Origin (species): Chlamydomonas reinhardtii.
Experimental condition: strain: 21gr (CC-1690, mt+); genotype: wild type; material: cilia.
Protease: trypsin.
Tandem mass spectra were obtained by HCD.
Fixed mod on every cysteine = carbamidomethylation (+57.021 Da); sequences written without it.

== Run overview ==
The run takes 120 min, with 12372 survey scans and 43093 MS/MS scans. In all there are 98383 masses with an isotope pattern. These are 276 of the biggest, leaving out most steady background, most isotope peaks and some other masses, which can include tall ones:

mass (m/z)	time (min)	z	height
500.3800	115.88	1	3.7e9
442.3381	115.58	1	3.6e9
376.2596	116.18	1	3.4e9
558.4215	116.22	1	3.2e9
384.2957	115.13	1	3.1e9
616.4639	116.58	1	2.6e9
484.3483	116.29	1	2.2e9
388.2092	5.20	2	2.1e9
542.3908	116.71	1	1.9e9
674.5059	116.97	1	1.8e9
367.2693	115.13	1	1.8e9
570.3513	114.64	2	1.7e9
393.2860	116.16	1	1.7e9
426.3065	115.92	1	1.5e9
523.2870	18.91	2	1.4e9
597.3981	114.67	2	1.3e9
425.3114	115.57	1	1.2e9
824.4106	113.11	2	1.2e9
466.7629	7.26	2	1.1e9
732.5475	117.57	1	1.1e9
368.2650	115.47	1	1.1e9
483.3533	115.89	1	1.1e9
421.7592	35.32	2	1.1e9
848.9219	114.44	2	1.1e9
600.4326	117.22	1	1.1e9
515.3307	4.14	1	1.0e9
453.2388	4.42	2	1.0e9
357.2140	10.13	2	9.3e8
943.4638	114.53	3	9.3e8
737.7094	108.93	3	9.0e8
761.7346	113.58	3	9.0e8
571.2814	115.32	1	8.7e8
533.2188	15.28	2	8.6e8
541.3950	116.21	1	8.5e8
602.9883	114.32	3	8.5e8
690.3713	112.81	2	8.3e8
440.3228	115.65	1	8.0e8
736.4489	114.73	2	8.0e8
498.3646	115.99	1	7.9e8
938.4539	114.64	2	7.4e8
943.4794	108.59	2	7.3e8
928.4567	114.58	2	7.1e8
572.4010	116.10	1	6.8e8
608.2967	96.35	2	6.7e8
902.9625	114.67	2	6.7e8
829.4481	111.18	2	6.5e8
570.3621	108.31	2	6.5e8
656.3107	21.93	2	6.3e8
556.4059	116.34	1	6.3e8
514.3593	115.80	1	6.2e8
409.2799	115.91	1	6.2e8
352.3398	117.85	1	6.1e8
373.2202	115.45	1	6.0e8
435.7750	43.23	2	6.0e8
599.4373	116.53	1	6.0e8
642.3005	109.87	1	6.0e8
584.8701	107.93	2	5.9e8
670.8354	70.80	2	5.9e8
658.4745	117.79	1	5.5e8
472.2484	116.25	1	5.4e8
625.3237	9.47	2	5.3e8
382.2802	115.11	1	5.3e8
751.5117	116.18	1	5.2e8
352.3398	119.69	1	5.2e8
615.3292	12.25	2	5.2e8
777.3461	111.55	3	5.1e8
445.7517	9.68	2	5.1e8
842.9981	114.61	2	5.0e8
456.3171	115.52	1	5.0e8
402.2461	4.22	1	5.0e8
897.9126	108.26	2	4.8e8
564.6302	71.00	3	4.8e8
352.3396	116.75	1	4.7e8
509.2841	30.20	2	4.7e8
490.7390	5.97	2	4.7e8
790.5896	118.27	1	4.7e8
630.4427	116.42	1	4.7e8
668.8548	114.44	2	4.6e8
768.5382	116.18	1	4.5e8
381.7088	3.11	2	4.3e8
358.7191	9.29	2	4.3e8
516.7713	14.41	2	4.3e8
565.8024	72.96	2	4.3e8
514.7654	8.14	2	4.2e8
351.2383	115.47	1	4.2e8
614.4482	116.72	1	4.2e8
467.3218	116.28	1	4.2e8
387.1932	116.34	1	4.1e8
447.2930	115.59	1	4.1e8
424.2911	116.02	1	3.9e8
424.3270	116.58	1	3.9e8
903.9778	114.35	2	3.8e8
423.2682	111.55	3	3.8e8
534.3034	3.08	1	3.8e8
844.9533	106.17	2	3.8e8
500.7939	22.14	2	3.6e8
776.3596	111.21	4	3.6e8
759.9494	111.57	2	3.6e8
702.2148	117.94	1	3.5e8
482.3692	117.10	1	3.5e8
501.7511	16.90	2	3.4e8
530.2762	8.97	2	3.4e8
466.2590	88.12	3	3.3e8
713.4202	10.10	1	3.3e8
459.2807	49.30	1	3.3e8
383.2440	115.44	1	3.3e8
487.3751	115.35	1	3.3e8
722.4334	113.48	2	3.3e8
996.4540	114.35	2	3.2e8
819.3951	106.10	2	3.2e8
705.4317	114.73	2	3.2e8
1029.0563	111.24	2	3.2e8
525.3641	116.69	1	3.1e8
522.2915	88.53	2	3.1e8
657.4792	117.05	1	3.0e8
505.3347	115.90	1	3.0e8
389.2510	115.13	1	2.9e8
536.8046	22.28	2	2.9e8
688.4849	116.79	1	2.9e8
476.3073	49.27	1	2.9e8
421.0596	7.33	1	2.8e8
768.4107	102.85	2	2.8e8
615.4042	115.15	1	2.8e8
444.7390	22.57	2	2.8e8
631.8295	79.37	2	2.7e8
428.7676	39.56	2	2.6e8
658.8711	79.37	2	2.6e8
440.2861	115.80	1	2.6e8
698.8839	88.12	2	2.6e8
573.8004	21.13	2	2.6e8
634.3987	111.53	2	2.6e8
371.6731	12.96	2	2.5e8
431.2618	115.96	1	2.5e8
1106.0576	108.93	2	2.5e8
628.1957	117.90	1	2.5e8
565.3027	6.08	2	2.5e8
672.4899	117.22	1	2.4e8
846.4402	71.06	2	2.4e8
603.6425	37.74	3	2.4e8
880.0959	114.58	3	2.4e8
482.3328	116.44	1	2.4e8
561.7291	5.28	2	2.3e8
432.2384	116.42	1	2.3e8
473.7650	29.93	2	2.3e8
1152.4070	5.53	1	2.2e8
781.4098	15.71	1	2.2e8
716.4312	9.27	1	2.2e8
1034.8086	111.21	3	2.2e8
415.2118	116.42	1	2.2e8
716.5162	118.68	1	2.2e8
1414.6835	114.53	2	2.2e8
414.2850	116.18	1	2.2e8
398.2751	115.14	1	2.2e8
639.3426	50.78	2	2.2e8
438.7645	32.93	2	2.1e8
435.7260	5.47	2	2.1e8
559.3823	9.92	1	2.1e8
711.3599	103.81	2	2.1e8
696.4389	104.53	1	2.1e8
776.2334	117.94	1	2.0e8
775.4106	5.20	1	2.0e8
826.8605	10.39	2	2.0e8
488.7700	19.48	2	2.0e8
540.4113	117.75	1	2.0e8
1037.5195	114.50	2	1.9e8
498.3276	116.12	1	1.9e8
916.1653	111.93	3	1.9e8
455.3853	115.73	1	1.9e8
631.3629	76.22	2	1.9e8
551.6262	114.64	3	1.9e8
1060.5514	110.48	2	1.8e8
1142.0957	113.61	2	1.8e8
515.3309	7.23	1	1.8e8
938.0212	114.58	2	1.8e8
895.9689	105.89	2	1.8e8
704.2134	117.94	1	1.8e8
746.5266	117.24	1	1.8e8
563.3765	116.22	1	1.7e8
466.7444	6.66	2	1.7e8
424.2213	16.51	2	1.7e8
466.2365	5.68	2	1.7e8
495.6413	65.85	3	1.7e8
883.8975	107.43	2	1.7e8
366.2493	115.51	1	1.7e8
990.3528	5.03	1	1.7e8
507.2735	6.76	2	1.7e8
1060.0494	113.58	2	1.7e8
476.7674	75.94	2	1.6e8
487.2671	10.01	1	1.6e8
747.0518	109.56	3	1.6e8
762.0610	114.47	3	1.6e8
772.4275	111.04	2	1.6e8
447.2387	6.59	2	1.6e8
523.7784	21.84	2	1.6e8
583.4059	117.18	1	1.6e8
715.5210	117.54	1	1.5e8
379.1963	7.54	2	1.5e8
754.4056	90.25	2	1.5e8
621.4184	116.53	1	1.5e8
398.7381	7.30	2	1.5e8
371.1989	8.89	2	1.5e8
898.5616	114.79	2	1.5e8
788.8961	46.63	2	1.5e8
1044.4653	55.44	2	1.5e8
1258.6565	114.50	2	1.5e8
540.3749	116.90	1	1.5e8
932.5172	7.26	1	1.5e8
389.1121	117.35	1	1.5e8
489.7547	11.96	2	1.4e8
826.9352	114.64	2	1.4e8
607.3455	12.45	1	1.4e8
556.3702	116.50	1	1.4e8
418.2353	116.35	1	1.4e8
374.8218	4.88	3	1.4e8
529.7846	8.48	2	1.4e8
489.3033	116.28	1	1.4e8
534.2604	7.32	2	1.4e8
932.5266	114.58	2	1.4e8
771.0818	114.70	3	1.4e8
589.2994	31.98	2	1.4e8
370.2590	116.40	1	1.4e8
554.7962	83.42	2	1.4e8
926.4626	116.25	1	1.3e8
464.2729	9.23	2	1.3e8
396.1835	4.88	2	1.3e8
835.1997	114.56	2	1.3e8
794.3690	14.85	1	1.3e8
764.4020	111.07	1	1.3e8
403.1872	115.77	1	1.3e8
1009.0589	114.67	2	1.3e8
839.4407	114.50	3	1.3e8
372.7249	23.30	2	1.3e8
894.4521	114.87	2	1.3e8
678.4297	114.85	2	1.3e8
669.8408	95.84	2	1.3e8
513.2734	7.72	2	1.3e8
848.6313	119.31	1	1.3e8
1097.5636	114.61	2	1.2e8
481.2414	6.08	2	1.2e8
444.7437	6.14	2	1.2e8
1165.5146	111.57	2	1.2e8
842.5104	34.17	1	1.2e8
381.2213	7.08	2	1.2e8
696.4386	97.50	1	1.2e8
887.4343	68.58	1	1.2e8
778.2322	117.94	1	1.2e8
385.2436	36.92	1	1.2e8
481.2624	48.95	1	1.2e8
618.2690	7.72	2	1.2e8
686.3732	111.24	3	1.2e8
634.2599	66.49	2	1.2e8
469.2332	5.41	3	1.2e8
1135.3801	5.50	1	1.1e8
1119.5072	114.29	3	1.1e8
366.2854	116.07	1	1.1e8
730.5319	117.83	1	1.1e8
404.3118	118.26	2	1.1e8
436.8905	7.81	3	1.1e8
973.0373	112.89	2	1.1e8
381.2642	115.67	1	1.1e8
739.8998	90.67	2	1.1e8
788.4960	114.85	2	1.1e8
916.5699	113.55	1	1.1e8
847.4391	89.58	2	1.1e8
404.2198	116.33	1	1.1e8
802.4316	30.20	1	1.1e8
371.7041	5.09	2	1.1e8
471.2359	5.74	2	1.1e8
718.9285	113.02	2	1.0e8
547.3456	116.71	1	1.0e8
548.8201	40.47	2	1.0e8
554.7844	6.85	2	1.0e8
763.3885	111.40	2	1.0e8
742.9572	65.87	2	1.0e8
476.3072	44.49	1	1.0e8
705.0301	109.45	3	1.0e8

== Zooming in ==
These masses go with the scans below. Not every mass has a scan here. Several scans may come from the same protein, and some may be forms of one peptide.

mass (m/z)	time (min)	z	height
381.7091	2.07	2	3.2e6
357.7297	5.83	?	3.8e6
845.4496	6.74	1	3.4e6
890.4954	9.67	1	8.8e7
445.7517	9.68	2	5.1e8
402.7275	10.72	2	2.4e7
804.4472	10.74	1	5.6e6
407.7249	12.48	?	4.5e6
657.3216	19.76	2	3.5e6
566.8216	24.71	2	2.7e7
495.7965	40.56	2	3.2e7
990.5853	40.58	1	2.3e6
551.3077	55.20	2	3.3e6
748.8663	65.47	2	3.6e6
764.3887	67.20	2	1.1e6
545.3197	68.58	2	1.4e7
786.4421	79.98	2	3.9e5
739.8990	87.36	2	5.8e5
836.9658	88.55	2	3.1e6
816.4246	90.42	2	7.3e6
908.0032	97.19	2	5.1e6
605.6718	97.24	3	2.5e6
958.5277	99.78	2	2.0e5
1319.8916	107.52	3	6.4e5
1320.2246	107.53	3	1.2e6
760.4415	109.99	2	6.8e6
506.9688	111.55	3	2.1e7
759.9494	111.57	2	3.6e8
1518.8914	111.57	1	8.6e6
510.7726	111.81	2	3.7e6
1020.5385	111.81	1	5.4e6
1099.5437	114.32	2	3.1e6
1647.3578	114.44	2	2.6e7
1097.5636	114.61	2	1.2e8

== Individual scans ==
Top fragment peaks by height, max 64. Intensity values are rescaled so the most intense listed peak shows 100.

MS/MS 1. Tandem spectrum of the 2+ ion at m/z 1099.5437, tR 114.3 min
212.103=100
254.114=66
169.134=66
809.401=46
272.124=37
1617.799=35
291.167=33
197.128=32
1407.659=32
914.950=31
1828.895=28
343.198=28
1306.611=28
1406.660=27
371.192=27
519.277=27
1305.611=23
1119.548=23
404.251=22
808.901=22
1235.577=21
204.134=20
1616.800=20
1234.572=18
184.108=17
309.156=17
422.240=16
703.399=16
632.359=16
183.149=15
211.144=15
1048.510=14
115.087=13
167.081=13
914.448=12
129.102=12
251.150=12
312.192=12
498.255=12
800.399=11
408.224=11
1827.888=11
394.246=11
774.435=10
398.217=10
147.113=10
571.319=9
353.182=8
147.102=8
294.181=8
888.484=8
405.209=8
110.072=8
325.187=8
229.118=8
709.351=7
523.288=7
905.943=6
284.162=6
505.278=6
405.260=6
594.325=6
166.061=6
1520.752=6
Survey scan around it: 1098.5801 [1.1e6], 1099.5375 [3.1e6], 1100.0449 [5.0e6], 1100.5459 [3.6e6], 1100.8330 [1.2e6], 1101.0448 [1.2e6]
Assignment: SSPVPNPLTADACNAALDLSGK (prob. 99%)
Explained peaks:
b(3)-H2O+: 254.11
b(3)+: 272.12
y(16)+ isotope: 1617.80
y(3)+: 291.17
y(14)+ isotope: 1407.66
a(4)+: 343.20
y(13)+ isotope: 1306.61
y(14)+: 1406.66
b(4)+: 371.19
y(5)+: 519.28
y(13)+: 1305.61
y(11)+: 1119.55
y(4)+: 404.25
y(16)++: 808.90
y(12)+ isotope: 1235.58
y(2)+: 204.13
y(16)+: 1616.80
y(12)+: 1234.57
internal PNP: 309.16
internal PNPL: 422.24
y(7)+: 703.40
y(6)+: 632.36
y(10)+: 1048.51
y(18)++: 914.45
y(1)-H2O+: 129.10
internal PLT: 312.19
internal PLTAD: 498.26
internal PVPN: 408.22
y(18)+: 1827.89
y(8)+: 774.44
y(1)+: 147.11
b(4)-H2O+: 353.18
internal PVP: 294.18
y(9)+: 888.48
internal NPL: 325.19
internal PNPLT: 523.29
y(18)-NH3++: 905.94
internal SPV: 284.16
internal PVPNP: 505.28
internal PNPLTA: 594.33

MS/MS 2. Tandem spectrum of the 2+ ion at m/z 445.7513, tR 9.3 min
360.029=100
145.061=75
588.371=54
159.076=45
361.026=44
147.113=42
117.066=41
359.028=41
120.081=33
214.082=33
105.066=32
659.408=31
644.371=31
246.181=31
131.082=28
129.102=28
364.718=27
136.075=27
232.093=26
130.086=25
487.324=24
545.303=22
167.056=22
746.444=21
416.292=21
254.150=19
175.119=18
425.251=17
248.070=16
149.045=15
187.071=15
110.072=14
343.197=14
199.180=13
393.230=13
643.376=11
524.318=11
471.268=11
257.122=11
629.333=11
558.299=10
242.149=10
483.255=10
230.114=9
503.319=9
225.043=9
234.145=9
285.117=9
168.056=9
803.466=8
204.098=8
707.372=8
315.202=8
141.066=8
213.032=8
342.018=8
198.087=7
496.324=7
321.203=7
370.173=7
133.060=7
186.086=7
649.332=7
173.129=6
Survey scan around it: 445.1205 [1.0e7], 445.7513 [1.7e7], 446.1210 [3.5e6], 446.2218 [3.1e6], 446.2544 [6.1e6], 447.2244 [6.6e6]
Assignment: SGSATAGLVK (prob. 99%)
Explained peaks:
b(2)+: 145.06
y(6)+: 588.37
y(1)+: 147.11
a(2)+: 117.07
b(3)-H2O+: 214.08
y(7)+: 659.41
y(2)+: 246.18
y(1)-H2O+: 129.10
y(8)-H2O++: 364.72
b(3)+: 232.09
y(1)-NH3+: 130.09
y(5)+: 487.32
y(8)+: 746.44
internal TAGL: 343.20
y(9)-H2O++: 393.23
internal AGL: 242.15
internal TAG: 230.11
b(4)-H2O+: 285.12
y(9)+: 803.47
a(3)+: 204.10
y(7)-H2O++: 321.20

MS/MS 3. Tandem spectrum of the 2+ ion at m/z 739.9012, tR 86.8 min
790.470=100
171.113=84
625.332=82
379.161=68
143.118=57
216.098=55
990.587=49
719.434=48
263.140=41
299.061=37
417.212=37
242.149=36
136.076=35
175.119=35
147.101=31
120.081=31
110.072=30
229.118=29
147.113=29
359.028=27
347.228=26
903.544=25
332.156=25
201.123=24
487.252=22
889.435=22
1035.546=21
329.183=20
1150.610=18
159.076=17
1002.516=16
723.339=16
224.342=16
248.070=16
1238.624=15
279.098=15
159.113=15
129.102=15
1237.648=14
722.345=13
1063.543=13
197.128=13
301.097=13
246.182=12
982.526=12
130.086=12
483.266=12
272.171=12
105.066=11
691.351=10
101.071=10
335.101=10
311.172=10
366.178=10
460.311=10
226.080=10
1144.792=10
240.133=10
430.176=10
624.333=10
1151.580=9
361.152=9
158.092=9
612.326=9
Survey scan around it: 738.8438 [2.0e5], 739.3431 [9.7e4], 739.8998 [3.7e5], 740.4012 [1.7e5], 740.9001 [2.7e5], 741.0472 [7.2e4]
Assignment: GLASCSLAGTTLTVK (prob. 99%)
Explained peaks:
y(8)+: 790.47
b(2)+: 171.11
a(2)+: 143.12
y(10)+: 990.59
y(7)+: 719.43
b(3)+: 242.15
y(1)+: 147.11
y(3)+: 347.23
y(9)+: 903.54
b(4)+: 329.18
y(11)+: 1150.61
y(1)-H2O+: 129.10
y(12)+: 1237.65
y(2)+: 246.18
y(1)-NH3+: 130.09
internal SCS: 335.10
b(4)-H2O+: 311.17
y(4)+: 460.31
internal CSL: 361.15

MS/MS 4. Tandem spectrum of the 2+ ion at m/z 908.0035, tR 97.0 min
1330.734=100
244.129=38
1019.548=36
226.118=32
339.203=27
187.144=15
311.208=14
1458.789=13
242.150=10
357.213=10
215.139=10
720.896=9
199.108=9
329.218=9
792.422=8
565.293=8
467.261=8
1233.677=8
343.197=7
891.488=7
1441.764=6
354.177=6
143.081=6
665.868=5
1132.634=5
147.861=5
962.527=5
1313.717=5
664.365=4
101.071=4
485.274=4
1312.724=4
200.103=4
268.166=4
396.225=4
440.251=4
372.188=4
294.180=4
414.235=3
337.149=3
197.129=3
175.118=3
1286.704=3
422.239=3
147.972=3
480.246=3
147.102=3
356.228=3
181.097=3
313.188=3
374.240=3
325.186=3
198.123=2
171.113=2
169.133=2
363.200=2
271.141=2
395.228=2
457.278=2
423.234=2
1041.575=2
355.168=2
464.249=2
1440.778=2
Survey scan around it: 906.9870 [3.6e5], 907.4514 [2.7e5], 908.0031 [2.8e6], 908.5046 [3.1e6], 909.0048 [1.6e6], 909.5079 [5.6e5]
Assignment: AATIQPTIGAVQVTTSTR (prob. 99%)
Explained peaks:
y(13)+: 1330.73
b(3)+: 244.13
y(10)+: 1019.55
b(3)-H2O+: 226.12
b(4)-H2O+: 339.20
internal TI-CO: 187.14
y(14)+: 1458.79
internal IQ: 242.15
b(4)+: 357.21
internal TI: 215.14
y(14)-H2O++: 720.90
internal PT: 199.11
a(4)+: 329.22
y(7)+: 792.42
y(5)+: 565.29
b(5)-H2O+: 467.26
y(12)+: 1233.68
internal TIQ: 343.20
y(8)+: 891.49
y(14)-NH3+: 1441.76
b(2)+: 143.08
y(13)++: 665.87
y(11)+: 1132.63
y(9)+: 962.53
y(13)-NH3+: 1313.72
y(6)+: 664.37
Imm-Q: 101.07
b(5)+: 485.27
y(13)-H2O+: 1312.72
internal TIQP: 440.25
internal ATIQ: 414.24
internal TI-H2O: 197.13
y(1)+: 175.12
internal PT-H2O: 181.10
internal TIQ-H2O: 325.19
internal IG: 171.11
y(3)+: 363.20
a(5)+: 457.28
y(4)+: 464.25
y(14)-H2O+: 1440.78

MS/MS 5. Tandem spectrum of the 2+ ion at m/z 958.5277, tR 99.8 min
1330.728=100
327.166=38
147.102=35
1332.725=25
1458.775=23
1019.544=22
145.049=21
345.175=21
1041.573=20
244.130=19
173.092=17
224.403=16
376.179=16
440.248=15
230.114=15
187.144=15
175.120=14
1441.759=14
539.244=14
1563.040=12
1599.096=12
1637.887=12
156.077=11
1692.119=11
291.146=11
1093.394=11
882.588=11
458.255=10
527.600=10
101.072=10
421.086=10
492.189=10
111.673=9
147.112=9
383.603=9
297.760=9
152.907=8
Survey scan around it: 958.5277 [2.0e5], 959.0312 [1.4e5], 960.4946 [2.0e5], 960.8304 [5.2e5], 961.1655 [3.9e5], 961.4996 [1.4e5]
Compared with scan 4, the neutral mass is about 101.05 Da heavier. The peaks in common include scan 4's y(1)+, y(10)+, y(13)+ and y(14)+. Moved by the same mass: scan 4's b(2)+ to 244.13 (b(3)+ here), b(3)+ to 345.18 (b(4)+ here), b(4)+ to 458.26 (b(5)+ here).
Assignment: TAATIQPTIGAVQVTTSTR (prob. 90%)
Explained peaks:
y(13)+: 1330.73
b(4)-H2O+: 327.17
y(14)+: 1458.78
y(10)+: 1019.54
b(4)+: 345.18
b(3)+: 244.13
b(2)+: 173.09
b(5)-H2O+: 440.25
y(1)+: 175.12
y(14)-NH3+: 1441.76
b(5)+: 458.26
Imm-Q: 101.07

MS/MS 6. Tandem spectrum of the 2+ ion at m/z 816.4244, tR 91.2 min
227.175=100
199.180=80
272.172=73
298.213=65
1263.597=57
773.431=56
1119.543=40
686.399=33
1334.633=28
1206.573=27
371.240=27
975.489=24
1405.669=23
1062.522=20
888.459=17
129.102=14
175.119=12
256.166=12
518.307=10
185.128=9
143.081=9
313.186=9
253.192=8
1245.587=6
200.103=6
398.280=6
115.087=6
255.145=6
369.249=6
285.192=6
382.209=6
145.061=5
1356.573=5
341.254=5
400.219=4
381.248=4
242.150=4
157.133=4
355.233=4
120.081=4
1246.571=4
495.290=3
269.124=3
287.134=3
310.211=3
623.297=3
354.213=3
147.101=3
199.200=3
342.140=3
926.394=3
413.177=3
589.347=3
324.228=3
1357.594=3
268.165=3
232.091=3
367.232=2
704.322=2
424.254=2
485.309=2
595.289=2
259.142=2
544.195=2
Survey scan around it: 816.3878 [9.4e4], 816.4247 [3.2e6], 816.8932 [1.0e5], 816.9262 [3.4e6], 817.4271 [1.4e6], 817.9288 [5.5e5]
Assignment: LLAAGSGSSDSPAFVPR (prob. 99%)
Explained peaks:
b(2)+: 227.18
a(2)+: 199.18
y(2)+: 272.17
b(3)+: 298.21
y(13)+: 1263.60
y(7)+: 773.43
y(11)+: 1119.54
y(6)+: 686.40
y(14)+: 1334.63
y(12)+: 1206.57
y(3)+: 371.24
y(9)+: 975.49
y(15)+: 1405.67
y(10)+: 1062.52
y(8)+: 888.46
y(1)+: 175.12
internal LAA: 256.17
y(4)+: 518.31
internal LA: 185.13
internal AA: 143.08
internal LAAG: 313.19
y(13)-H2O+: 1245.59
internal AAG: 200.10
internal AA-CO: 115.09
y(2)-NH3+: 255.15
b(4)+: 369.25
internal GS: 145.06
a(4)+: 341.25
internal LA-CO: 157.13
Imm-F: 120.08
y(13)-NH3+: 1246.57
b(6)-H2O+: 495.29
internal AAGS: 287.13
y(13)-H2O++: 623.30
y(3)-NH3+: 354.21
y(5)+: 589.35
internal SGS: 232.09

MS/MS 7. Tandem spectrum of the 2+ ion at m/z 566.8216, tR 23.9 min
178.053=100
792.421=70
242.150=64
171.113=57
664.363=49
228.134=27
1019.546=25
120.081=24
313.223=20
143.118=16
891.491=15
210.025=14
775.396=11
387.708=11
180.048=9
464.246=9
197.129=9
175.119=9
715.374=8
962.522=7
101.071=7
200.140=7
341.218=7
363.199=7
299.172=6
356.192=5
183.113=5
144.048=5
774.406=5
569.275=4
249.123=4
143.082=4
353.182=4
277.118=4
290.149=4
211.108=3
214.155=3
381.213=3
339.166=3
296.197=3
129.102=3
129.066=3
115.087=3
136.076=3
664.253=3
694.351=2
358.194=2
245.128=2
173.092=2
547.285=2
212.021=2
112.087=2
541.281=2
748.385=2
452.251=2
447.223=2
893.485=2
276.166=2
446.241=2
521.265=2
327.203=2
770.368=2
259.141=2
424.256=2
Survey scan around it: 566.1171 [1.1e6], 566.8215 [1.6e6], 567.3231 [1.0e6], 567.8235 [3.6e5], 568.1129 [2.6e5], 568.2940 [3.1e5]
Relative to scan 4, the neutral mass is about 682.36 Da lighter. Recurring here: that scan's y(1)+, y(3)+, y(4)+, y(6)+, y(7)+, y(8)+, y(9)+ and y(10)+.
Assignment: IGAVQVTTSTR (prob. 99%)
Explained peaks:
y(7)+: 792.42
b(3)+: 242.15
b(2)+: 171.11
y(6)+: 664.36
internal VQ: 228.13
y(10)+: 1019.55
a(4)+: 313.22
a(2)+: 143.12
y(8)+: 891.49
y(7)-NH3+: 775.40
y(7)-H2O++: 387.71
y(4)+: 464.25
y(1)+: 175.12
y(9)+: 962.52
Imm-Q: 101.07
internal VQ-CO: 200.14
b(4)+: 341.22
y(3)+: 363.20
internal AVQ: 299.17
internal GAVQ: 356.19
y(7)-H2O+: 774.41
a(3)+: 214.16
internal GA: 129.07
y(5)-H2O+: 547.29
Imm-R-NH3: 112.09
b(5)-NH3+: 452.25
y(4)-NH3+: 447.22
y(2)+: 276.17
internal VQV: 327.20
y(2)-NH3+: 259.14

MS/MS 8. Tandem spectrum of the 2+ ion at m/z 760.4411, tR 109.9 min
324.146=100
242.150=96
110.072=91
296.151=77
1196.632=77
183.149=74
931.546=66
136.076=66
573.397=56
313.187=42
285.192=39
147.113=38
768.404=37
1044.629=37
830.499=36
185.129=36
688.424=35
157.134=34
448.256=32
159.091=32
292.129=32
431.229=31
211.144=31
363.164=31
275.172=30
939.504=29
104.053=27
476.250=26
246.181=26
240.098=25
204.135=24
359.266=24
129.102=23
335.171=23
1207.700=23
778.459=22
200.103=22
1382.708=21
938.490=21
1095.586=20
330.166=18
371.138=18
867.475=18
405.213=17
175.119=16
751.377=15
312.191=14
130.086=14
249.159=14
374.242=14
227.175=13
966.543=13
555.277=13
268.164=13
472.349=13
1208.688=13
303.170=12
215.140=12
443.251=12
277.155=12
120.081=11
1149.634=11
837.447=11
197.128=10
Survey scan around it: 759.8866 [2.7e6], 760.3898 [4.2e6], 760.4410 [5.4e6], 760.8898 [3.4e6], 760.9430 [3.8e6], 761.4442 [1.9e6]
Assignment: LAGAYLTAAN[Deamidated]TIIVK (prob. 99%)
Explained peaks:
b(3)+: 242.15
y(9)+: 931.55
Imm-Y: 136.08
y(5)+: 573.40
b(4)+: 313.19
a(4)+: 285.19
y(1)+: 147.11
y(10)+: 1044.63
y(8)+: 830.50
b(2)+: 185.13
y(6)+: 688.42
a(2)+: 157.13
a(5)+: 448.26
internal GAY: 292.13
internal AGAY: 363.16
b(5)+: 476.25
y(2)+: 246.18
y(3)+: 359.27
y(1)-H2O+: 129.10
y(11)+: 1207.70
internal AGA: 200.10
internal N[Deamidated]TI: 330.17
internal GAYL: 405.21
y(1)-NH3+: 130.09
y(4)+: 472.35
internal N[Deamidated]TII: 443.25

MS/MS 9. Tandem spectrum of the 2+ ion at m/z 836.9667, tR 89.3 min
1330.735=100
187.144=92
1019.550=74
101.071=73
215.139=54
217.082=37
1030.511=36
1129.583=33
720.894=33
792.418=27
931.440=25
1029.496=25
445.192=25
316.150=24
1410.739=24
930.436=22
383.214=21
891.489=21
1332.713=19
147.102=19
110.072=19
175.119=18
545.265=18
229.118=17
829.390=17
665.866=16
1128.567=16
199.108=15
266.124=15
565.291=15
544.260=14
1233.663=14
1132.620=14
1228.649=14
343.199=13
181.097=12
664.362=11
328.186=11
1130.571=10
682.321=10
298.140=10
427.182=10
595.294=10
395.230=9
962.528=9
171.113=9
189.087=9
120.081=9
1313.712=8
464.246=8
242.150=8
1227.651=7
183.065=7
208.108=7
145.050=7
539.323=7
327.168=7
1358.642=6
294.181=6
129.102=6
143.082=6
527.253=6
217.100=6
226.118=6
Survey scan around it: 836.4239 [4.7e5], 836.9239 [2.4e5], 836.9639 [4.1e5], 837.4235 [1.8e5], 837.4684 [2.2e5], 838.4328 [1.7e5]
Against scan 4, this peptide measures about 142.07 Da lighter. Shared peaks include that scan's y(7)+, y(8)+, y(9)+, y(10)+, y(11)+, y(12)+, y(13)+ and y(13)++. Shifted by that mass: that scan's b(4)+ to 215.14 (b(2)+ here), b(5)+ to 343.20 (b(3)+ here).
Assignment: TIQPTIGAVQVTTSTR (prob. 99%)
Explained peaks:
y(13)+: 1330.74
a(2)+: 187.14
y(10)+: 1019.55
Imm-Q: 101.07
b(2)+: 215.14
y(14)-H2O++: 720.89
y(7)+: 792.42
y(8)+: 891.49
y(1)+: 175.12
y(13)++: 665.87
internal PT: 199.11
y(5)+: 565.29
y(12)+: 1233.66
y(11)+: 1132.62
b(3)+: 343.20
internal PT-H2O: 181.10
y(6)+: 664.36
y(9)+: 962.53
internal IG: 171.11
internal TS: 189.09
y(13)-NH3+: 1313.71
y(4)+: 464.25
internal IQ: 242.15
internal QPT: 327.17
internal QP: 226.12

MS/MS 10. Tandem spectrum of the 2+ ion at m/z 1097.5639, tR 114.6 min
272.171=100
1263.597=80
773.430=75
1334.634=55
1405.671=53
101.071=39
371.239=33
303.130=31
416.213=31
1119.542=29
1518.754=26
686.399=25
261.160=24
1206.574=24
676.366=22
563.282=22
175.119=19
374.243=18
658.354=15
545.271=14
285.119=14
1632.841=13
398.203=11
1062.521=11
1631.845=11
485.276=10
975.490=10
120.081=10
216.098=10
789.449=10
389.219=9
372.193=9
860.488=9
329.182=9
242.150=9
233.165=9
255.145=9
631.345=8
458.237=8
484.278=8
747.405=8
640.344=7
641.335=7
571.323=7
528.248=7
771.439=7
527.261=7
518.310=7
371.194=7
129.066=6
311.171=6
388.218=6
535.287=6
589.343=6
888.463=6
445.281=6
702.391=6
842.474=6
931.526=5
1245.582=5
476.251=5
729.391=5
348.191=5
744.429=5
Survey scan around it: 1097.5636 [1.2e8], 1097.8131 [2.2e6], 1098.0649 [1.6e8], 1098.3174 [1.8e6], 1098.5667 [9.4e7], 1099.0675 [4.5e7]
Relative to scan 6, this peptide measures about 562.28 Da heavier. Recurring here: that scan's y(8)+, y(9)+, y(10)+, y(11)+, y(12)+, y(13)+, y(14)+ and y(15)+. Shifted by that mass: scan 6's b(2)+ to 789.45 (b(7)+ here), b(3)+ to 860.49 (b(8)+ here), b(4)+ to 931.53 (b(9)+ here).
Assignment: SSQLFLLAAGSGSSDSPAFVPR (prob. 99%)
Explained peaks:
y(2)+: 272.17
y(13)+: 1263.60
y(7)+: 773.43
y(14)+: 1334.63
y(15)+: 1405.67
Imm-Q: 101.07
y(3)+: 371.24
b(3)+: 303.13
b(4)+: 416.21
y(11)+: 1119.54
y(16)+: 1518.75
y(6)+: 686.40
internal LF: 261.16
y(12)+: 1206.57
b(6)+: 676.37
b(5)+: 563.28
y(1)+: 175.12
internal LFL: 374.24
b(6)-H2O+: 658.35
b(5)-H2O+: 545.27
b(3)-H2O+: 285.12
y(17)+ isotope: 1632.84
b(4)-H2O+: 398.20
y(10)+: 1062.52
y(17)+: 1631.85
y(9)+: 975.49
Imm-F: 120.08
internal SQ: 216.10
b(7)+: 789.45
internal QLF: 389.22
b(8)+: 860.49
internal SQL: 329.18
internal QL: 242.15
internal LF-CO: 233.17
y(2)-NH3+: 255.15
b(7)-H2O+: 771.44
y(4)+: 518.31
internal AG: 129.07
internal SQL-H2O: 311.17
a(4)+: 388.22
a(5)+: 535.29
y(5)+: 589.34
y(8)+: 888.46
internal FLLA: 445.28
b(8)-H2O+: 842.47
b(9)+: 931.53
y(13)-H2O+: 1245.58
internal SQLF: 476.25

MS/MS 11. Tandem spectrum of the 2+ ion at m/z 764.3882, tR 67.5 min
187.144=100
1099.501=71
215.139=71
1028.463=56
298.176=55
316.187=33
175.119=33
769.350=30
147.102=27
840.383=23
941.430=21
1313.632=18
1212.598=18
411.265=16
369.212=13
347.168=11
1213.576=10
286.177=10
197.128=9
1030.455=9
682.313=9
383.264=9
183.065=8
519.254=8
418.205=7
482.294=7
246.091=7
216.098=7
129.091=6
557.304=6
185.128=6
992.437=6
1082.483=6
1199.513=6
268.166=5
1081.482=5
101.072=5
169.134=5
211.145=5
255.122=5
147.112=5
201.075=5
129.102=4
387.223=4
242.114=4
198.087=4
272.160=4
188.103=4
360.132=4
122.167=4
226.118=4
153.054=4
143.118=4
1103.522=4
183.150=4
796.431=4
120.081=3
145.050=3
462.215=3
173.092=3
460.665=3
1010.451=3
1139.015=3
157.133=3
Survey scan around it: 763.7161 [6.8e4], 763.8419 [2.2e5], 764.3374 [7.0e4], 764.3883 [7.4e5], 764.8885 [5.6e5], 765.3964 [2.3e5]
Assignment: TLTIASTASYTAGDR (prob. 99%)
Explained peaks:
a(2)+: 187.14
y(11)+: 1099.50
b(2)+: 215.14
y(10)+: 1028.46
b(3)-H2O+: 298.18
b(3)+: 316.19
y(1)+: 175.12
y(7)+: 769.35
y(8)+: 840.38
y(9)+: 941.43
y(13)+: 1313.63
y(12)+: 1212.60
b(4)-H2O+: 411.27
y(3)+: 347.17
internal TIA: 286.18
b(2)-H2O+: 197.13
y(6)+: 682.31
y(5)+: 519.25
y(4)+: 418.21
b(5)-H2O+: 482.29
internal IA: 185.13
y(11)-NH3+: 1082.48
internal TIA-H2O: 268.17
y(11)-H2O+: 1081.48
internal IAS: 272.16
y(9)-H2O++: 462.22
internal TA: 173.09
y(10)-H2O+: 1010.45
internal IA-CO: 157.13

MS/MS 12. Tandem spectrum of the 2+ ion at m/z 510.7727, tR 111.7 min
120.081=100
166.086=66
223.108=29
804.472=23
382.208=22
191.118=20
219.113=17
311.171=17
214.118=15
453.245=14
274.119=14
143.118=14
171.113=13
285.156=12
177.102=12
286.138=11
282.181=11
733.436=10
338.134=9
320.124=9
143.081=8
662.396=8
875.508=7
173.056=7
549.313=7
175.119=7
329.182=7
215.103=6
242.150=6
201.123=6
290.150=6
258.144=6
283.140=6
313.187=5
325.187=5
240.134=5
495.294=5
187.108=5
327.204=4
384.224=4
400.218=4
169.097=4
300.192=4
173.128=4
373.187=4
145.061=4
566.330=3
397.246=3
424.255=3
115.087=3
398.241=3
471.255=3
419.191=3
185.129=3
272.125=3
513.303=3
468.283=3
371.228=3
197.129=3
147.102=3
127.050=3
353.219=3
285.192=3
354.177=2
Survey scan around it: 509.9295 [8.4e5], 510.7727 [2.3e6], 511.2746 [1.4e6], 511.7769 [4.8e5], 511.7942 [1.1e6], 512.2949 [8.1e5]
Assignment: LSVAAAAVDGF (prob. 99%)
Explained peaks:
Imm-F: 120.08
y(1)+: 166.09
y(2)+: 223.11
internal AAA: 214.12
internal VA-CO: 143.12
internal VA: 171.11
internal AAAA: 285.16
internal AVD: 286.14
b(3)-H2O+: 282.18
y(3)+: 338.13
y(3)-H2O+: 320.12
internal AA: 143.08
internal DG: 173.06
internal SVAA: 329.18
internal VD: 215.10
internal VAA: 242.15
b(2)+: 201.12
internal SVA: 258.14
internal VAAA: 313.19
internal SVA-H2O: 240.13
b(6)-H2O+: 495.29
internal SV: 187.11
internal SV-H2O: 169.10
b(3)+: 300.19
a(2)+: 173.13
internal DG-CO: 145.06
b(7)-H2O+: 566.33
b(5)-H2O+: 424.26
internal AA-CO: 115.09
y(4)-H2O+: 419.19
internal VDG: 272.13
b(6)+: 513.30
b(4)+: 371.23
b(4)-H2O+: 353.22

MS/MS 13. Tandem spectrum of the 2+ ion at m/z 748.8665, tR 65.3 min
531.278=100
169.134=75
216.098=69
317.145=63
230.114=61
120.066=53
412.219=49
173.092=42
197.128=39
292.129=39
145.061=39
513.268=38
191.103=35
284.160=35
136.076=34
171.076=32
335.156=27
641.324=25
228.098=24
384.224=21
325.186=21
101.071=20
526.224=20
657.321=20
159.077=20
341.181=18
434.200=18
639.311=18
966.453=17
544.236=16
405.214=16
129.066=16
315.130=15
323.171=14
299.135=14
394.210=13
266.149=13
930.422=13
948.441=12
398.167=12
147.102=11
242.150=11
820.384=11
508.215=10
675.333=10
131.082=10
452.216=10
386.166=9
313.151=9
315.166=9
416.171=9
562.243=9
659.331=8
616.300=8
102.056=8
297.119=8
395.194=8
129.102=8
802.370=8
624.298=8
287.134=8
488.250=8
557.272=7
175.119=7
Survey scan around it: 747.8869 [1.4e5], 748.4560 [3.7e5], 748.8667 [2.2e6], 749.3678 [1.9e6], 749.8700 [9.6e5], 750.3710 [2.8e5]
Assignment: GTSSTGALYQPVSGAT (prob. 99%)
Explained peaks:
y(6)+: 531.28
internal PV-CO: 169.13
internal SGA: 216.10
y(4)-H2O+: 317.15
y(3)-H2O+: 230.11
y(1)+: 120.07
internal QPVS: 412.22
y(2)-H2O+: 173.09
internal PV: 197.13
internal YQ: 292.13
internal SG: 145.06
y(6)-H2O+: 513.27
y(2)+: 191.10
internal PVS: 284.16
Imm-Y: 136.08
y(4)+: 335.16
y(7)-H2O+: 641.32
b(3)-H2O+: 228.10
internal QPV: 325.19
Imm-Q: 101.07
b(8)-H2O+: 657.32
b(2)+: 159.08
internal PVSG: 341.18
b(10)+: 966.45
b(7)-H2O+: 544.24
internal LYQ: 405.21
internal GA: 129.07
b(4)-H2O+: 315.13
internal PVS-H2O: 266.15
b(10)-H2O+: 948.44
internal GAL: 242.15
b(9)-H2O+: 820.38
b(8)+: 675.33
a(2)+: 131.08
internal VSGA: 315.17
b(7)+: 562.24
y(7)+: 659.33
y(1)-H2O+: 102.06
internal YQPV: 488.25

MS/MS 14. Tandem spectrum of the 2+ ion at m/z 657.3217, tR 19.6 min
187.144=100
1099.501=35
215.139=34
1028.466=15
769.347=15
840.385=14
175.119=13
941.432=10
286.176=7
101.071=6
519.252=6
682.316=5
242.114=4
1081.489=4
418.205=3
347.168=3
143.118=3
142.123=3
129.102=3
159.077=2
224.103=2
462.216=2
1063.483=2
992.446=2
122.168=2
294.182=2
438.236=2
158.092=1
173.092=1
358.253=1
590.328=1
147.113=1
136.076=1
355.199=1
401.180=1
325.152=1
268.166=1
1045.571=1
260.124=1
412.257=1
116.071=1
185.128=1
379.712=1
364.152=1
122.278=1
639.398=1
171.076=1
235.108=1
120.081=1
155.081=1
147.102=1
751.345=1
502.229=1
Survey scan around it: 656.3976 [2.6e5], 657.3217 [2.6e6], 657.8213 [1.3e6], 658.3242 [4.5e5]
Compared with scan 11, the neutral mass is about 214.13 Da lighter. Recurring here: that scan's y(4)+, y(5)+, y(6)+, y(7)+, y(8)+, y(9)+, y(10)+ and y(11)+.
Assignment: TIASTASYTAGDR (prob. 99%)
Explained peaks:
a(2)+: 187.14
y(11)+: 1099.50
b(2)+: 215.14
y(10)+: 1028.47
y(7)+: 769.35
y(8)+: 840.39
y(1)+: 175.12
y(9)+: 941.43
b(3)+: 286.18
y(5)+: 519.25
y(6)+: 682.32
internal AST-H2O: 242.11
y(11)-H2O+: 1081.49
y(4)+: 418.21
y(3)+: 347.17
internal AS: 159.08
y(9)-H2O++: 462.22
y(1)-NH3+: 158.09
internal TA: 173.09
Imm-Y: 136.08
b(4)-H2O+: 355.20
y(4)-NH3+: 401.18
b(3)-H2O+: 268.17
internal AST: 260.12
internal IA: 185.13
internal TA-H2O: 155.08
y(5)-NH3+: 502.23

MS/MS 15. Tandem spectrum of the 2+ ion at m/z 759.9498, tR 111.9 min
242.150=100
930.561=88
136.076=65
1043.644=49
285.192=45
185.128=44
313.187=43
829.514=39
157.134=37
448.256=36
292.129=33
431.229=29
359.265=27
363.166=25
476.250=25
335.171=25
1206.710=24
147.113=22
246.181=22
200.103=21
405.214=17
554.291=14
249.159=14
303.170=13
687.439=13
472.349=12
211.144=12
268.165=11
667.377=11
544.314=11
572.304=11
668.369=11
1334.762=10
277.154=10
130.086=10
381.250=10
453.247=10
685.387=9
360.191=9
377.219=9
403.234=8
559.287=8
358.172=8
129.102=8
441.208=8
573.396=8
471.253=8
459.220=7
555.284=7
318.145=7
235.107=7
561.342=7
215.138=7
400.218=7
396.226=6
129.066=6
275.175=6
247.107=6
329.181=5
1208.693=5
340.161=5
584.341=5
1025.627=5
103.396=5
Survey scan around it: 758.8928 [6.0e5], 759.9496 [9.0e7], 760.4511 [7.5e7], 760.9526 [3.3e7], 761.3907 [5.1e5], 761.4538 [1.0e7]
Compared with scan 8, this peptide measures about 0.98 Da lighter. The peaks in common include scan 8's b(3)+, b(4)+, b(5)+, y(1)+, y(2)+, y(3)+, y(4)+ and y(5)+. Shifted by that mass: scan 8's y(6)+ to 687.44, y(8)+ to 829.51, y(9)+ to 930.56, y(10)+ to 1043.64, y(11)+ to 1206.71.
Assignment: LAGAYLTAANTIIVK (prob. 99%)
Explained peaks:
b(3)+: 242.15
y(9)+: 930.56
Imm-Y: 136.08
y(10)+: 1043.64
a(4)+: 285.19
b(2)+: 185.13
b(4)+: 313.19
y(8)+: 829.51
a(2)+: 157.13
a(5)+: 448.26
internal GAY: 292.13
y(3)+: 359.27
internal AGAY: 363.17
b(5)+: 476.25
y(11)+: 1206.71
y(1)+: 147.11
y(2)+: 246.18
internal AGA: 200.10
internal GAYL: 405.21
internal YL-CO: 249.16
y(6)+: 687.44
y(4)+: 472.35
y(13)+: 1334.76
internal YL: 277.15
y(1)-NH3+: 130.09
internal TAAN: 358.17
y(1)-H2O+: 129.10
y(5)+: 573.40
internal AY: 235.11
internal LT: 215.14
internal ANTI: 400.22
internal AG: 129.07
internal NTI: 329.18
y(10)-H2O+: 1025.63

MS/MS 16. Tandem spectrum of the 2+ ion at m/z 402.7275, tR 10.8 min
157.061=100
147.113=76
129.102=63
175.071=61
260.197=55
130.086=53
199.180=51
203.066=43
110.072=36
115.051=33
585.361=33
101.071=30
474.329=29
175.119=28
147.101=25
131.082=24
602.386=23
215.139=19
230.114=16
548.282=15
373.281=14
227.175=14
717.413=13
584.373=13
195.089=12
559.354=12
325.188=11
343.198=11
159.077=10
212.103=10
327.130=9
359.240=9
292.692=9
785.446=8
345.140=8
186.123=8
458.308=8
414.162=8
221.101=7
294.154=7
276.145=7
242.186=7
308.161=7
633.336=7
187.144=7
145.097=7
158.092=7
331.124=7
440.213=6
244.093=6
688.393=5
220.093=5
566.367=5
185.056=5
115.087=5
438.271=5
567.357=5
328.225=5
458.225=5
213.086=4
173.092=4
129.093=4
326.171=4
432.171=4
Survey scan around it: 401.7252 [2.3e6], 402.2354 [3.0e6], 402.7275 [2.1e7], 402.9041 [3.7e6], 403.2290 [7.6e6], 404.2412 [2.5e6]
Assignment: SDQTLLK (prob. 99%)
Explained peaks:
y(1)+: 147.11
y(1)-H2O+: 129.10
a(2)+: 175.07
y(2)+: 260.20
y(1)-NH3+: 130.09
b(2)+: 203.07
y(5)-NH3+: 585.36
Imm-Q: 101.07
y(4)+: 474.33
y(5)+: 602.39
y(3)+: 373.28
y(6)+: 717.41
y(5)-H2O+: 584.37
internal QTL-H2O: 325.19
internal QTL: 343.20
internal DQT-H2O: 327.13
y(5)-H2O++: 292.69
internal DQT: 345.14
b(4)-H2O+: 414.16
y(2)-H2O+: 242.19
b(3)+: 331.12
b(2)-H2O+: 185.06
internal TLL: 328.23
internal DQTL: 458.23
b(4)+: 432.17
Looks chimeric with: HGVKPETVALR [z=3] - y(1)+ 175.12, b(2)+ 195.09, b(3)+ 294.15, y(3)+ 359.24, y(4)+ 458.31, y(5)+ 559.35, y(6)+ 688.39, y(7)+ 785.45

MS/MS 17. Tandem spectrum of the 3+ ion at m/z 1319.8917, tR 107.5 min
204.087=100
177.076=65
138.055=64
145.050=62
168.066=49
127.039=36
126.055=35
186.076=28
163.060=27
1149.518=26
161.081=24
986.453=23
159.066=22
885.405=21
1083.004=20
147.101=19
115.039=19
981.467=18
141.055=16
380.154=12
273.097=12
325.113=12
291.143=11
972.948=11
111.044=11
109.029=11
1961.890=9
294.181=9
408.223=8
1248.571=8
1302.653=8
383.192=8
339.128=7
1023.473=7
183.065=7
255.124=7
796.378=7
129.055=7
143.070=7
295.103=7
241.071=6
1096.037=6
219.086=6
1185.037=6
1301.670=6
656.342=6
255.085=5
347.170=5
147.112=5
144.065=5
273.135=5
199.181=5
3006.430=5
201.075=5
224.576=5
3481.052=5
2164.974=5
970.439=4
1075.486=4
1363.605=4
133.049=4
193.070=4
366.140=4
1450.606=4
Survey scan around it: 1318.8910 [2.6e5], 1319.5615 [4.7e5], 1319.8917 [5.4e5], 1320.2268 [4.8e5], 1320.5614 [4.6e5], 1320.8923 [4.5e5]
Assignment: LLGNNSDVYTGGDTFNFK, glycosylated (about 1996 Da of glycan, composition uncertain) (prob. 90%)
Explained peaks:
HexNAc: 204.09
HexNAc fragment: 138.06
HexNAc-2H2O: 168.07
HexNAc-H2O: 186.08
y(10)+: 1149.52
y(9)+: 986.45
y(8)+: 885.41
Y1++: 1083.00
Y0++: 981.47
y(2)+: 294.18
y(3)+: 408.22
b(8)-NH3+: 796.38
y(5)+: 656.34
y(1)+: 147.11
HexNAc fragment: 144.07
a(2)+: 199.18
y(12)+: 1363.61
HexHexNAc: 366.14

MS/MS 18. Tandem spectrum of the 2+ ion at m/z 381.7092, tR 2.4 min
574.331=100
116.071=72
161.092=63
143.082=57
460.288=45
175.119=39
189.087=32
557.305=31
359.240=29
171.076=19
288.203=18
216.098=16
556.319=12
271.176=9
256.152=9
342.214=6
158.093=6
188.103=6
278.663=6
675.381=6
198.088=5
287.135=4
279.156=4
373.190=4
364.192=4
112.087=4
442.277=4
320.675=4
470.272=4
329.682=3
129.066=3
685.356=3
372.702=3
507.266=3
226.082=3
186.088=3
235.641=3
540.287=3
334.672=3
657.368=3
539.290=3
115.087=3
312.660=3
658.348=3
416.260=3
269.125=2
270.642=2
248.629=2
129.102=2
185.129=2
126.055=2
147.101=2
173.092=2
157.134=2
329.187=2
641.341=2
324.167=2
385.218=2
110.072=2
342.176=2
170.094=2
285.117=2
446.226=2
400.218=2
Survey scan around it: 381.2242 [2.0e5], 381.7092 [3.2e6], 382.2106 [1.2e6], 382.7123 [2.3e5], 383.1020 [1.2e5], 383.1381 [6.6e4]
Assignment: STNTALR (prob. 99%)
Explained peaks:
y(5)+: 574.33
a(2)+: 161.09
y(4)+: 460.29
y(1)+: 175.12
b(2)+: 189.09
y(5)-NH3+: 557.31
y(3)+: 359.24
b(2)-H2O+: 171.08
y(2)+: 288.20
internal TN: 216.10
y(5)-H2O+: 556.32
y(2)-NH3+: 271.18
y(3)-NH3+: 342.21
y(1)-NH3+: 158.09
internal TN-CO: 188.10
y(5)-H2O++: 278.66
y(6)+: 675.38
internal TN-H2O: 198.09
internal NTA: 287.14
y(5)-NH3++: 279.16
Imm-R-NH3: 112.09
y(4)-H2O+: 442.28
y(6)-NH3++: 329.68
precursor-H2O++: 372.70
y(6)-H2O+: 657.37
y(6)-NH3+: 658.35
internal NTA-H2O: 269.13
internal AL: 185.13
internal TA: 173.09
internal AL-CO: 157.13
y(6)-H2O++: 329.19
b(3)-H2O+: 285.12
internal NTAL: 400.22

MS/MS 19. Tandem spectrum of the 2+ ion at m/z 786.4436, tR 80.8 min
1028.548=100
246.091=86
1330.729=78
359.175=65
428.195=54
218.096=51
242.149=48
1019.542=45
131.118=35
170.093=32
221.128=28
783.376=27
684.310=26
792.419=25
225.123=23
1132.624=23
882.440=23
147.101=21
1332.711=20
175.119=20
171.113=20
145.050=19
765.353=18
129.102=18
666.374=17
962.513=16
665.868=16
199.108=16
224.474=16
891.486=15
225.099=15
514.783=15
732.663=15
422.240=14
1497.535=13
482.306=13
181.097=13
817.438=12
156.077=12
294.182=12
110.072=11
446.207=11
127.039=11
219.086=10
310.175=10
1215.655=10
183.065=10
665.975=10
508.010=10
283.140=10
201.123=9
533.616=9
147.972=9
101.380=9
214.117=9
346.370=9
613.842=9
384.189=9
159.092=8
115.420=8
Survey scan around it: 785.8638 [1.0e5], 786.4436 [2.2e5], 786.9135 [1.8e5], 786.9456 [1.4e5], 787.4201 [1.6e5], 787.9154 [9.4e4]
Compared with scan 9, the neutral mass is about 101.05 Da lighter. Shared peaks include that scan's y(1)+, y(7)+, y(8)+, y(10)+, y(11)+, y(13)+ and y(13)++. Moved by the same mass: that scan's b(3)+ to 242.15 (b(2)+ here).
Assignment: IQPTIGAVQVTTSTR (prob. 99%)
Explained peaks:
y(13)+: 1330.73
b(2)+: 242.15
y(10)+: 1019.54
y(7)+: 792.42
b(2)-NH3+: 225.12
y(11)+: 1132.62
y(1)+: 175.12
y(13)++ isotope: 666.37
y(13)++: 665.87
y(8)+: 891.49
b(4)-H2O+: 422.24
y(12)-H2O+: 1215.66

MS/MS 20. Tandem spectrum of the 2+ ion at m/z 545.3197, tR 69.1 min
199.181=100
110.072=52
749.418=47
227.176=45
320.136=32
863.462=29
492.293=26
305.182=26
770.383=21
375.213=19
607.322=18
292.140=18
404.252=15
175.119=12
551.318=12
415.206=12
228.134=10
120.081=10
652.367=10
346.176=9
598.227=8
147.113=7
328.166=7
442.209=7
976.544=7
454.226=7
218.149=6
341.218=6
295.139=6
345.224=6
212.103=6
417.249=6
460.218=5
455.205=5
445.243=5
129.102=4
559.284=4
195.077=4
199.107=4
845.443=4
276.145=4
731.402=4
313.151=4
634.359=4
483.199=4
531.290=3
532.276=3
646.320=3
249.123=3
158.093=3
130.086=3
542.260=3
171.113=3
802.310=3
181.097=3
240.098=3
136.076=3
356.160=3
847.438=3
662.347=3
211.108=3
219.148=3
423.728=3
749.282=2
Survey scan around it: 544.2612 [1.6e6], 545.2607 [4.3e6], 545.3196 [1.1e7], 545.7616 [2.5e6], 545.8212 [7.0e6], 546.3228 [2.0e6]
Assignment: ILNPTFVSAK (prob. 99%)
Explained peaks:
a(2)+: 199.18
y(7)+: 749.42
b(2)+: 227.18
y(8)+: 863.46
y(3)+: 305.18
y(7)++: 375.21
y(4)+: 404.25
y(5)+: 551.32
internal LN: 228.13
Imm-F: 120.08
y(6)+: 652.37
internal PTF: 346.18
y(1)+: 147.11
internal PTF-H2O: 328.17
y(9)+: 976.54
y(2)+: 218.15
b(3)+: 341.22
internal NPT-H2O: 295.14
internal NP: 212.10
internal NPTF: 460.22
internal PTFV: 445.24
y(1)-H2O+: 129.10
internal PT: 199.11
y(8)-H2O+: 845.44
y(7)-H2O+: 731.40
internal NPT: 313.15
y(6)-H2O+: 634.36
internal PTFVS: 532.28
internal TF: 249.12
y(1)-NH3+: 130.09
internal PT-CO: 171.11
internal PT-H2O: 181.10

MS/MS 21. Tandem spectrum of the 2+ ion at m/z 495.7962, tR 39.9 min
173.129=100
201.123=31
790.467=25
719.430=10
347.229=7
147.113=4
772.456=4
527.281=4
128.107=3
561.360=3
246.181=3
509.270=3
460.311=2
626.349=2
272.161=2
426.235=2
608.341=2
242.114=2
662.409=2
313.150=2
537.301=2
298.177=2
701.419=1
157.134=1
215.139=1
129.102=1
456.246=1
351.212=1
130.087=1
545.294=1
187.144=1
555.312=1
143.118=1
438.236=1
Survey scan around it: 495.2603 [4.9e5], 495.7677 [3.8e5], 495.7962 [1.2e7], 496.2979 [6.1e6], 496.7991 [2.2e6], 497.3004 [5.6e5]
Relative to scan 3, the neutral mass is about 488.21 Da lighter. Recurring here: that scan's y(1)+, y(2)+, y(3)+, y(4)+, y(7)+ and y(8)+. Shifted by that mass: scan 3's y(11)+ to 662.41 (y(6)+ here).
Assignment: SLAGTTLTVK (prob. 99%)
Explained peaks:
a(2)+: 173.13
b(2)+: 201.12
y(8)+: 790.47
y(7)+: 719.43
y(3)+: 347.23
y(1)+: 147.11
y(8)-H2O+: 772.46
y(5)+: 561.36
y(2)+: 246.18
y(4)+: 460.31
b(7)-H2O+: 626.35
b(3)+: 272.16
y(6)+: 662.41
y(7)-H2O+: 701.42
internal TL: 215.14
y(1)-H2O+: 129.10
y(7)-H2O++: 351.21
y(1)-NH3+: 130.09
internal TL-CO: 187.14

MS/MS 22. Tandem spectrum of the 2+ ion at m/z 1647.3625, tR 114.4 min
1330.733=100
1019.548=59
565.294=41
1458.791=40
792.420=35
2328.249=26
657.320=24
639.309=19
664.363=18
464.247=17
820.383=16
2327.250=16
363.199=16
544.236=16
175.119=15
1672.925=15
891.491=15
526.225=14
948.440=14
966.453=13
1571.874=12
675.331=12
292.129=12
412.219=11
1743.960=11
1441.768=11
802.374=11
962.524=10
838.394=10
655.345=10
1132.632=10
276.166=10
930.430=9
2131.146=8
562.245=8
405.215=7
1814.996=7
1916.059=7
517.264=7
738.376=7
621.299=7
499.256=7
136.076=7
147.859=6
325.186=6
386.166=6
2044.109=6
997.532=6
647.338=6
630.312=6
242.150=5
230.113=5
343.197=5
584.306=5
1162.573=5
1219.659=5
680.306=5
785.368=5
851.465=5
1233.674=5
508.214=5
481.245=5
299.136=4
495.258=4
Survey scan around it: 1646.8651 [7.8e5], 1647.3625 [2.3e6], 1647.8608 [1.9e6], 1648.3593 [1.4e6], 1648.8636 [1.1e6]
Assignment: GTSSTGALYQPVSGATAATIQPTIGAVQVTTSTR with an M+1 precursor (prob. 99%)
Explained peaks:
y(13)+: 1330.73
y(10)+: 1019.55
y(5)+: 565.29
y(14)+: 1458.79
y(7)+: 792.42
y(24)+ isotope: 2328.25
b(8)-H2O+: 657.32
y(6)+: 664.36
y(4)+: 464.25
b(9)-H2O+: 820.38
y(24)+: 2327.25
y(3)+: 363.20
b(7)-H2O+: 544.24
y(1)+: 175.12
y(16)+: 1672.93
y(8)+: 891.49
b(10)-H2O+: 948.44
b(10)+: 966.45
y(15)+: 1571.87
b(8)+: 675.33
internal YQ: 292.13
internal QPVS: 412.22
y(17)+: 1743.96
y(14)-NH3+: 1441.77
y(9)+: 962.52
b(9)+: 838.39
y(11)+: 1132.63
y(2)+: 276.17
y(22)+: 2131.15
b(7)+: 562.25
internal LYQ: 405.22
y(18)+: 1815.00
y(19)+: 1916.06
Imm-Y: 136.08
internal QPV: 325.19
y(21)+: 2044.11
y(6)-NH3+: 647.34
internal IQ: 242.15
internal TGA: 230.11
internal TIQ: 343.20
b(12)+: 1162.57
y(25)-NH3++: 1219.66
y(12)+: 1233.67

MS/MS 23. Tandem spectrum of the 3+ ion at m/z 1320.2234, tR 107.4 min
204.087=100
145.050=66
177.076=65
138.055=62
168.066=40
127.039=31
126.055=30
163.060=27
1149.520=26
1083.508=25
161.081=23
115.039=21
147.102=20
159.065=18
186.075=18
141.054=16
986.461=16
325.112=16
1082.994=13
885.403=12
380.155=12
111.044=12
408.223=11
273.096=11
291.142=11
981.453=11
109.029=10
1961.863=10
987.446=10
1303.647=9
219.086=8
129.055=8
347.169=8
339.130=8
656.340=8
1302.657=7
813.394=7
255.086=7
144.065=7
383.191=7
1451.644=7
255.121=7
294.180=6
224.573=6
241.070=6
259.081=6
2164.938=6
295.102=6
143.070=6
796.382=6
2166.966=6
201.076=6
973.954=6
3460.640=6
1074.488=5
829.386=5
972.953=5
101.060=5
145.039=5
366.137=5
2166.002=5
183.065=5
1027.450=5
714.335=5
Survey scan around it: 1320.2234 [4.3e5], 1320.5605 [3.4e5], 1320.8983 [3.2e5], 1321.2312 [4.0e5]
Assignment: LLGNNSDVYTGGDTFNFK with an N-glycan of about 1997 Da, composition not settled (prob. 90%)
Explained peaks:
HexNAc: 204.09
HexNAc fragment: 138.06
HexNAc-2H2O: 168.07
y(10)+: 1149.52
HexNAc-H2O: 186.08
y(9)+: 986.46
Y1++: 1082.99
y(8)+: 885.40
y(3)+: 408.22
Y0++: 981.45
y(5)+: 656.34
b(8)+: 813.39
HexNAc fragment: 144.07
y(2)+: 294.18
b(8)-NH3+: 796.38
HexHexNAc: 366.14
b(7)+: 714.34

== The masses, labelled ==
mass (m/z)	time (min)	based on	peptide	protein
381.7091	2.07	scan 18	STNTALR	Uncharacterized protein (A0A2K3DCH9)
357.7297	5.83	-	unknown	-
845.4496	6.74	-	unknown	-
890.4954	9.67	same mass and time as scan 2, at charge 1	SGSATAGLVK	Uncharacterized protein (A0A2K3DCH9)
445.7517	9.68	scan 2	SGSATAGLVK	Uncharacterized protein (A0A2K3DCH9)
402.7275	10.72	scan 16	SDQTLLK	Uncharacterized protein (A0A2K3DCH9)
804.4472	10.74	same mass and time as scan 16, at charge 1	SDQTLLK	Uncharacterized protein (A0A2K3DCH9)
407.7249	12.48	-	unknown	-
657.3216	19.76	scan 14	TIASTASYTAGDR	Uncharacterized protein (A0A2K3DCH9)
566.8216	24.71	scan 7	IGAVQVTTSTR	Uncharacterized protein (A0A2K3DCH9)
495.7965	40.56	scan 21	SLAGTTLTVK	Uncharacterized protein (A0A2K3DCH9)
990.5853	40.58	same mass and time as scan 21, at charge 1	SLAGTTLTVK	Uncharacterized protein (A0A2K3DCH9)
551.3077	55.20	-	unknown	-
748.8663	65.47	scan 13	GTSSTGALYQPVSGAT	Uncharacterized protein (A0A2K3DCH9)
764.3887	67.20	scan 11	TLTIASTASYTAGDR	Uncharacterized protein (A0A2K3DCH9)
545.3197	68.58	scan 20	ILNPTFVSAK	Uncharacterized protein (A0A2K3DCH9)
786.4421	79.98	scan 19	IQPTIGAVQVTTSTR	Uncharacterized protein (A0A2K3DCH9)
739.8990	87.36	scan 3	GLASCSLAGTTLTVK	Uncharacterized protein (A0A2K3DCH9)
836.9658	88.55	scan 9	TIQPTIGAVQVTTSTR	Uncharacterized protein (A0A2K3DCH9)
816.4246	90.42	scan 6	LLAAGSGSSDSPAFVPR	Uncharacterized protein (A0A2K3DCH9)
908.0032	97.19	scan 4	AATIQPTIGAVQVTTSTR	Uncharacterized protein (A0A2K3DCH9)
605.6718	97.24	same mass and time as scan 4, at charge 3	AATIQPTIGAVQVTTSTR	Uncharacterized protein (A0A2K3DCH9)
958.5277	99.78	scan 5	TAATIQPTIGAVQVTTSTR	Uncharacterized protein (A0A2K3DCH9)
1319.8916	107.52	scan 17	LLGNNSDVYTGGDTFNFK carrying about 1996 Da of N-glycan of unsettled composition	Uncharacterized protein (A0A2K3DCH9)
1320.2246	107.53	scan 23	LLGNNSDVYTGGDTFNFK carrying about 1997 Da of N-glycan of unsettled composition	Uncharacterized protein (A0A2K3DCH9)
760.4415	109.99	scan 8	LAGAYLTAAN[Deamidated]TIIVK	Uncharacterized protein (A0A2K3DCH9)
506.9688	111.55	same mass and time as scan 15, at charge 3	LAGAYLTAANTIIVK	Uncharacterized protein (A0A2K3DCH9)
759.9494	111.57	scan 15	LAGAYLTAANTIIVK	Uncharacterized protein (A0A2K3DCH9)
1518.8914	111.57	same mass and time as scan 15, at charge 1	LAGAYLTAANTIIVK	Uncharacterized protein (A0A2K3DCH9)
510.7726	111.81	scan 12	LSVAAAAVDGF	Uncharacterized protein (A0A2K3DCH9)
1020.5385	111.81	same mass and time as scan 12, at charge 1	LSVAAAAVDGF	Uncharacterized protein (A0A2K3DCH9)
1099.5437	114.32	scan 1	SSPVPNPLTADACNAALDLSGK	Uncharacterized protein (A0A2K3DCH9)
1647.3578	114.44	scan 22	GTSSTGALYQPVSGATAATIQPTIGAVQVTTSTR with an M+1 precursor	Uncharacterized protein (A0A2K3DCH9)
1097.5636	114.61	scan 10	SSQLFLLAAGSGSSDSPAFVPR	Uncharacterized protein (A0A2K3DCH9)

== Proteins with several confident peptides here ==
- Scans 1, 2, 3, 4, 5, 6, 7, 8, 9, 10, 11, 12, 13, 14, 15, 16, 17, 18, 19, 20, 21, 22 and 23: 21 peptides of Uncharacterized protein (CHLRE_09g392867v5, A0A2K3DCH9). These scans cover residues 573-587, 696-717, 728-753, 804-810, 905-938, 948-969, 1001-1007, 1027-1036, 1056-1065 and 1195-1227 of its 4389 residues.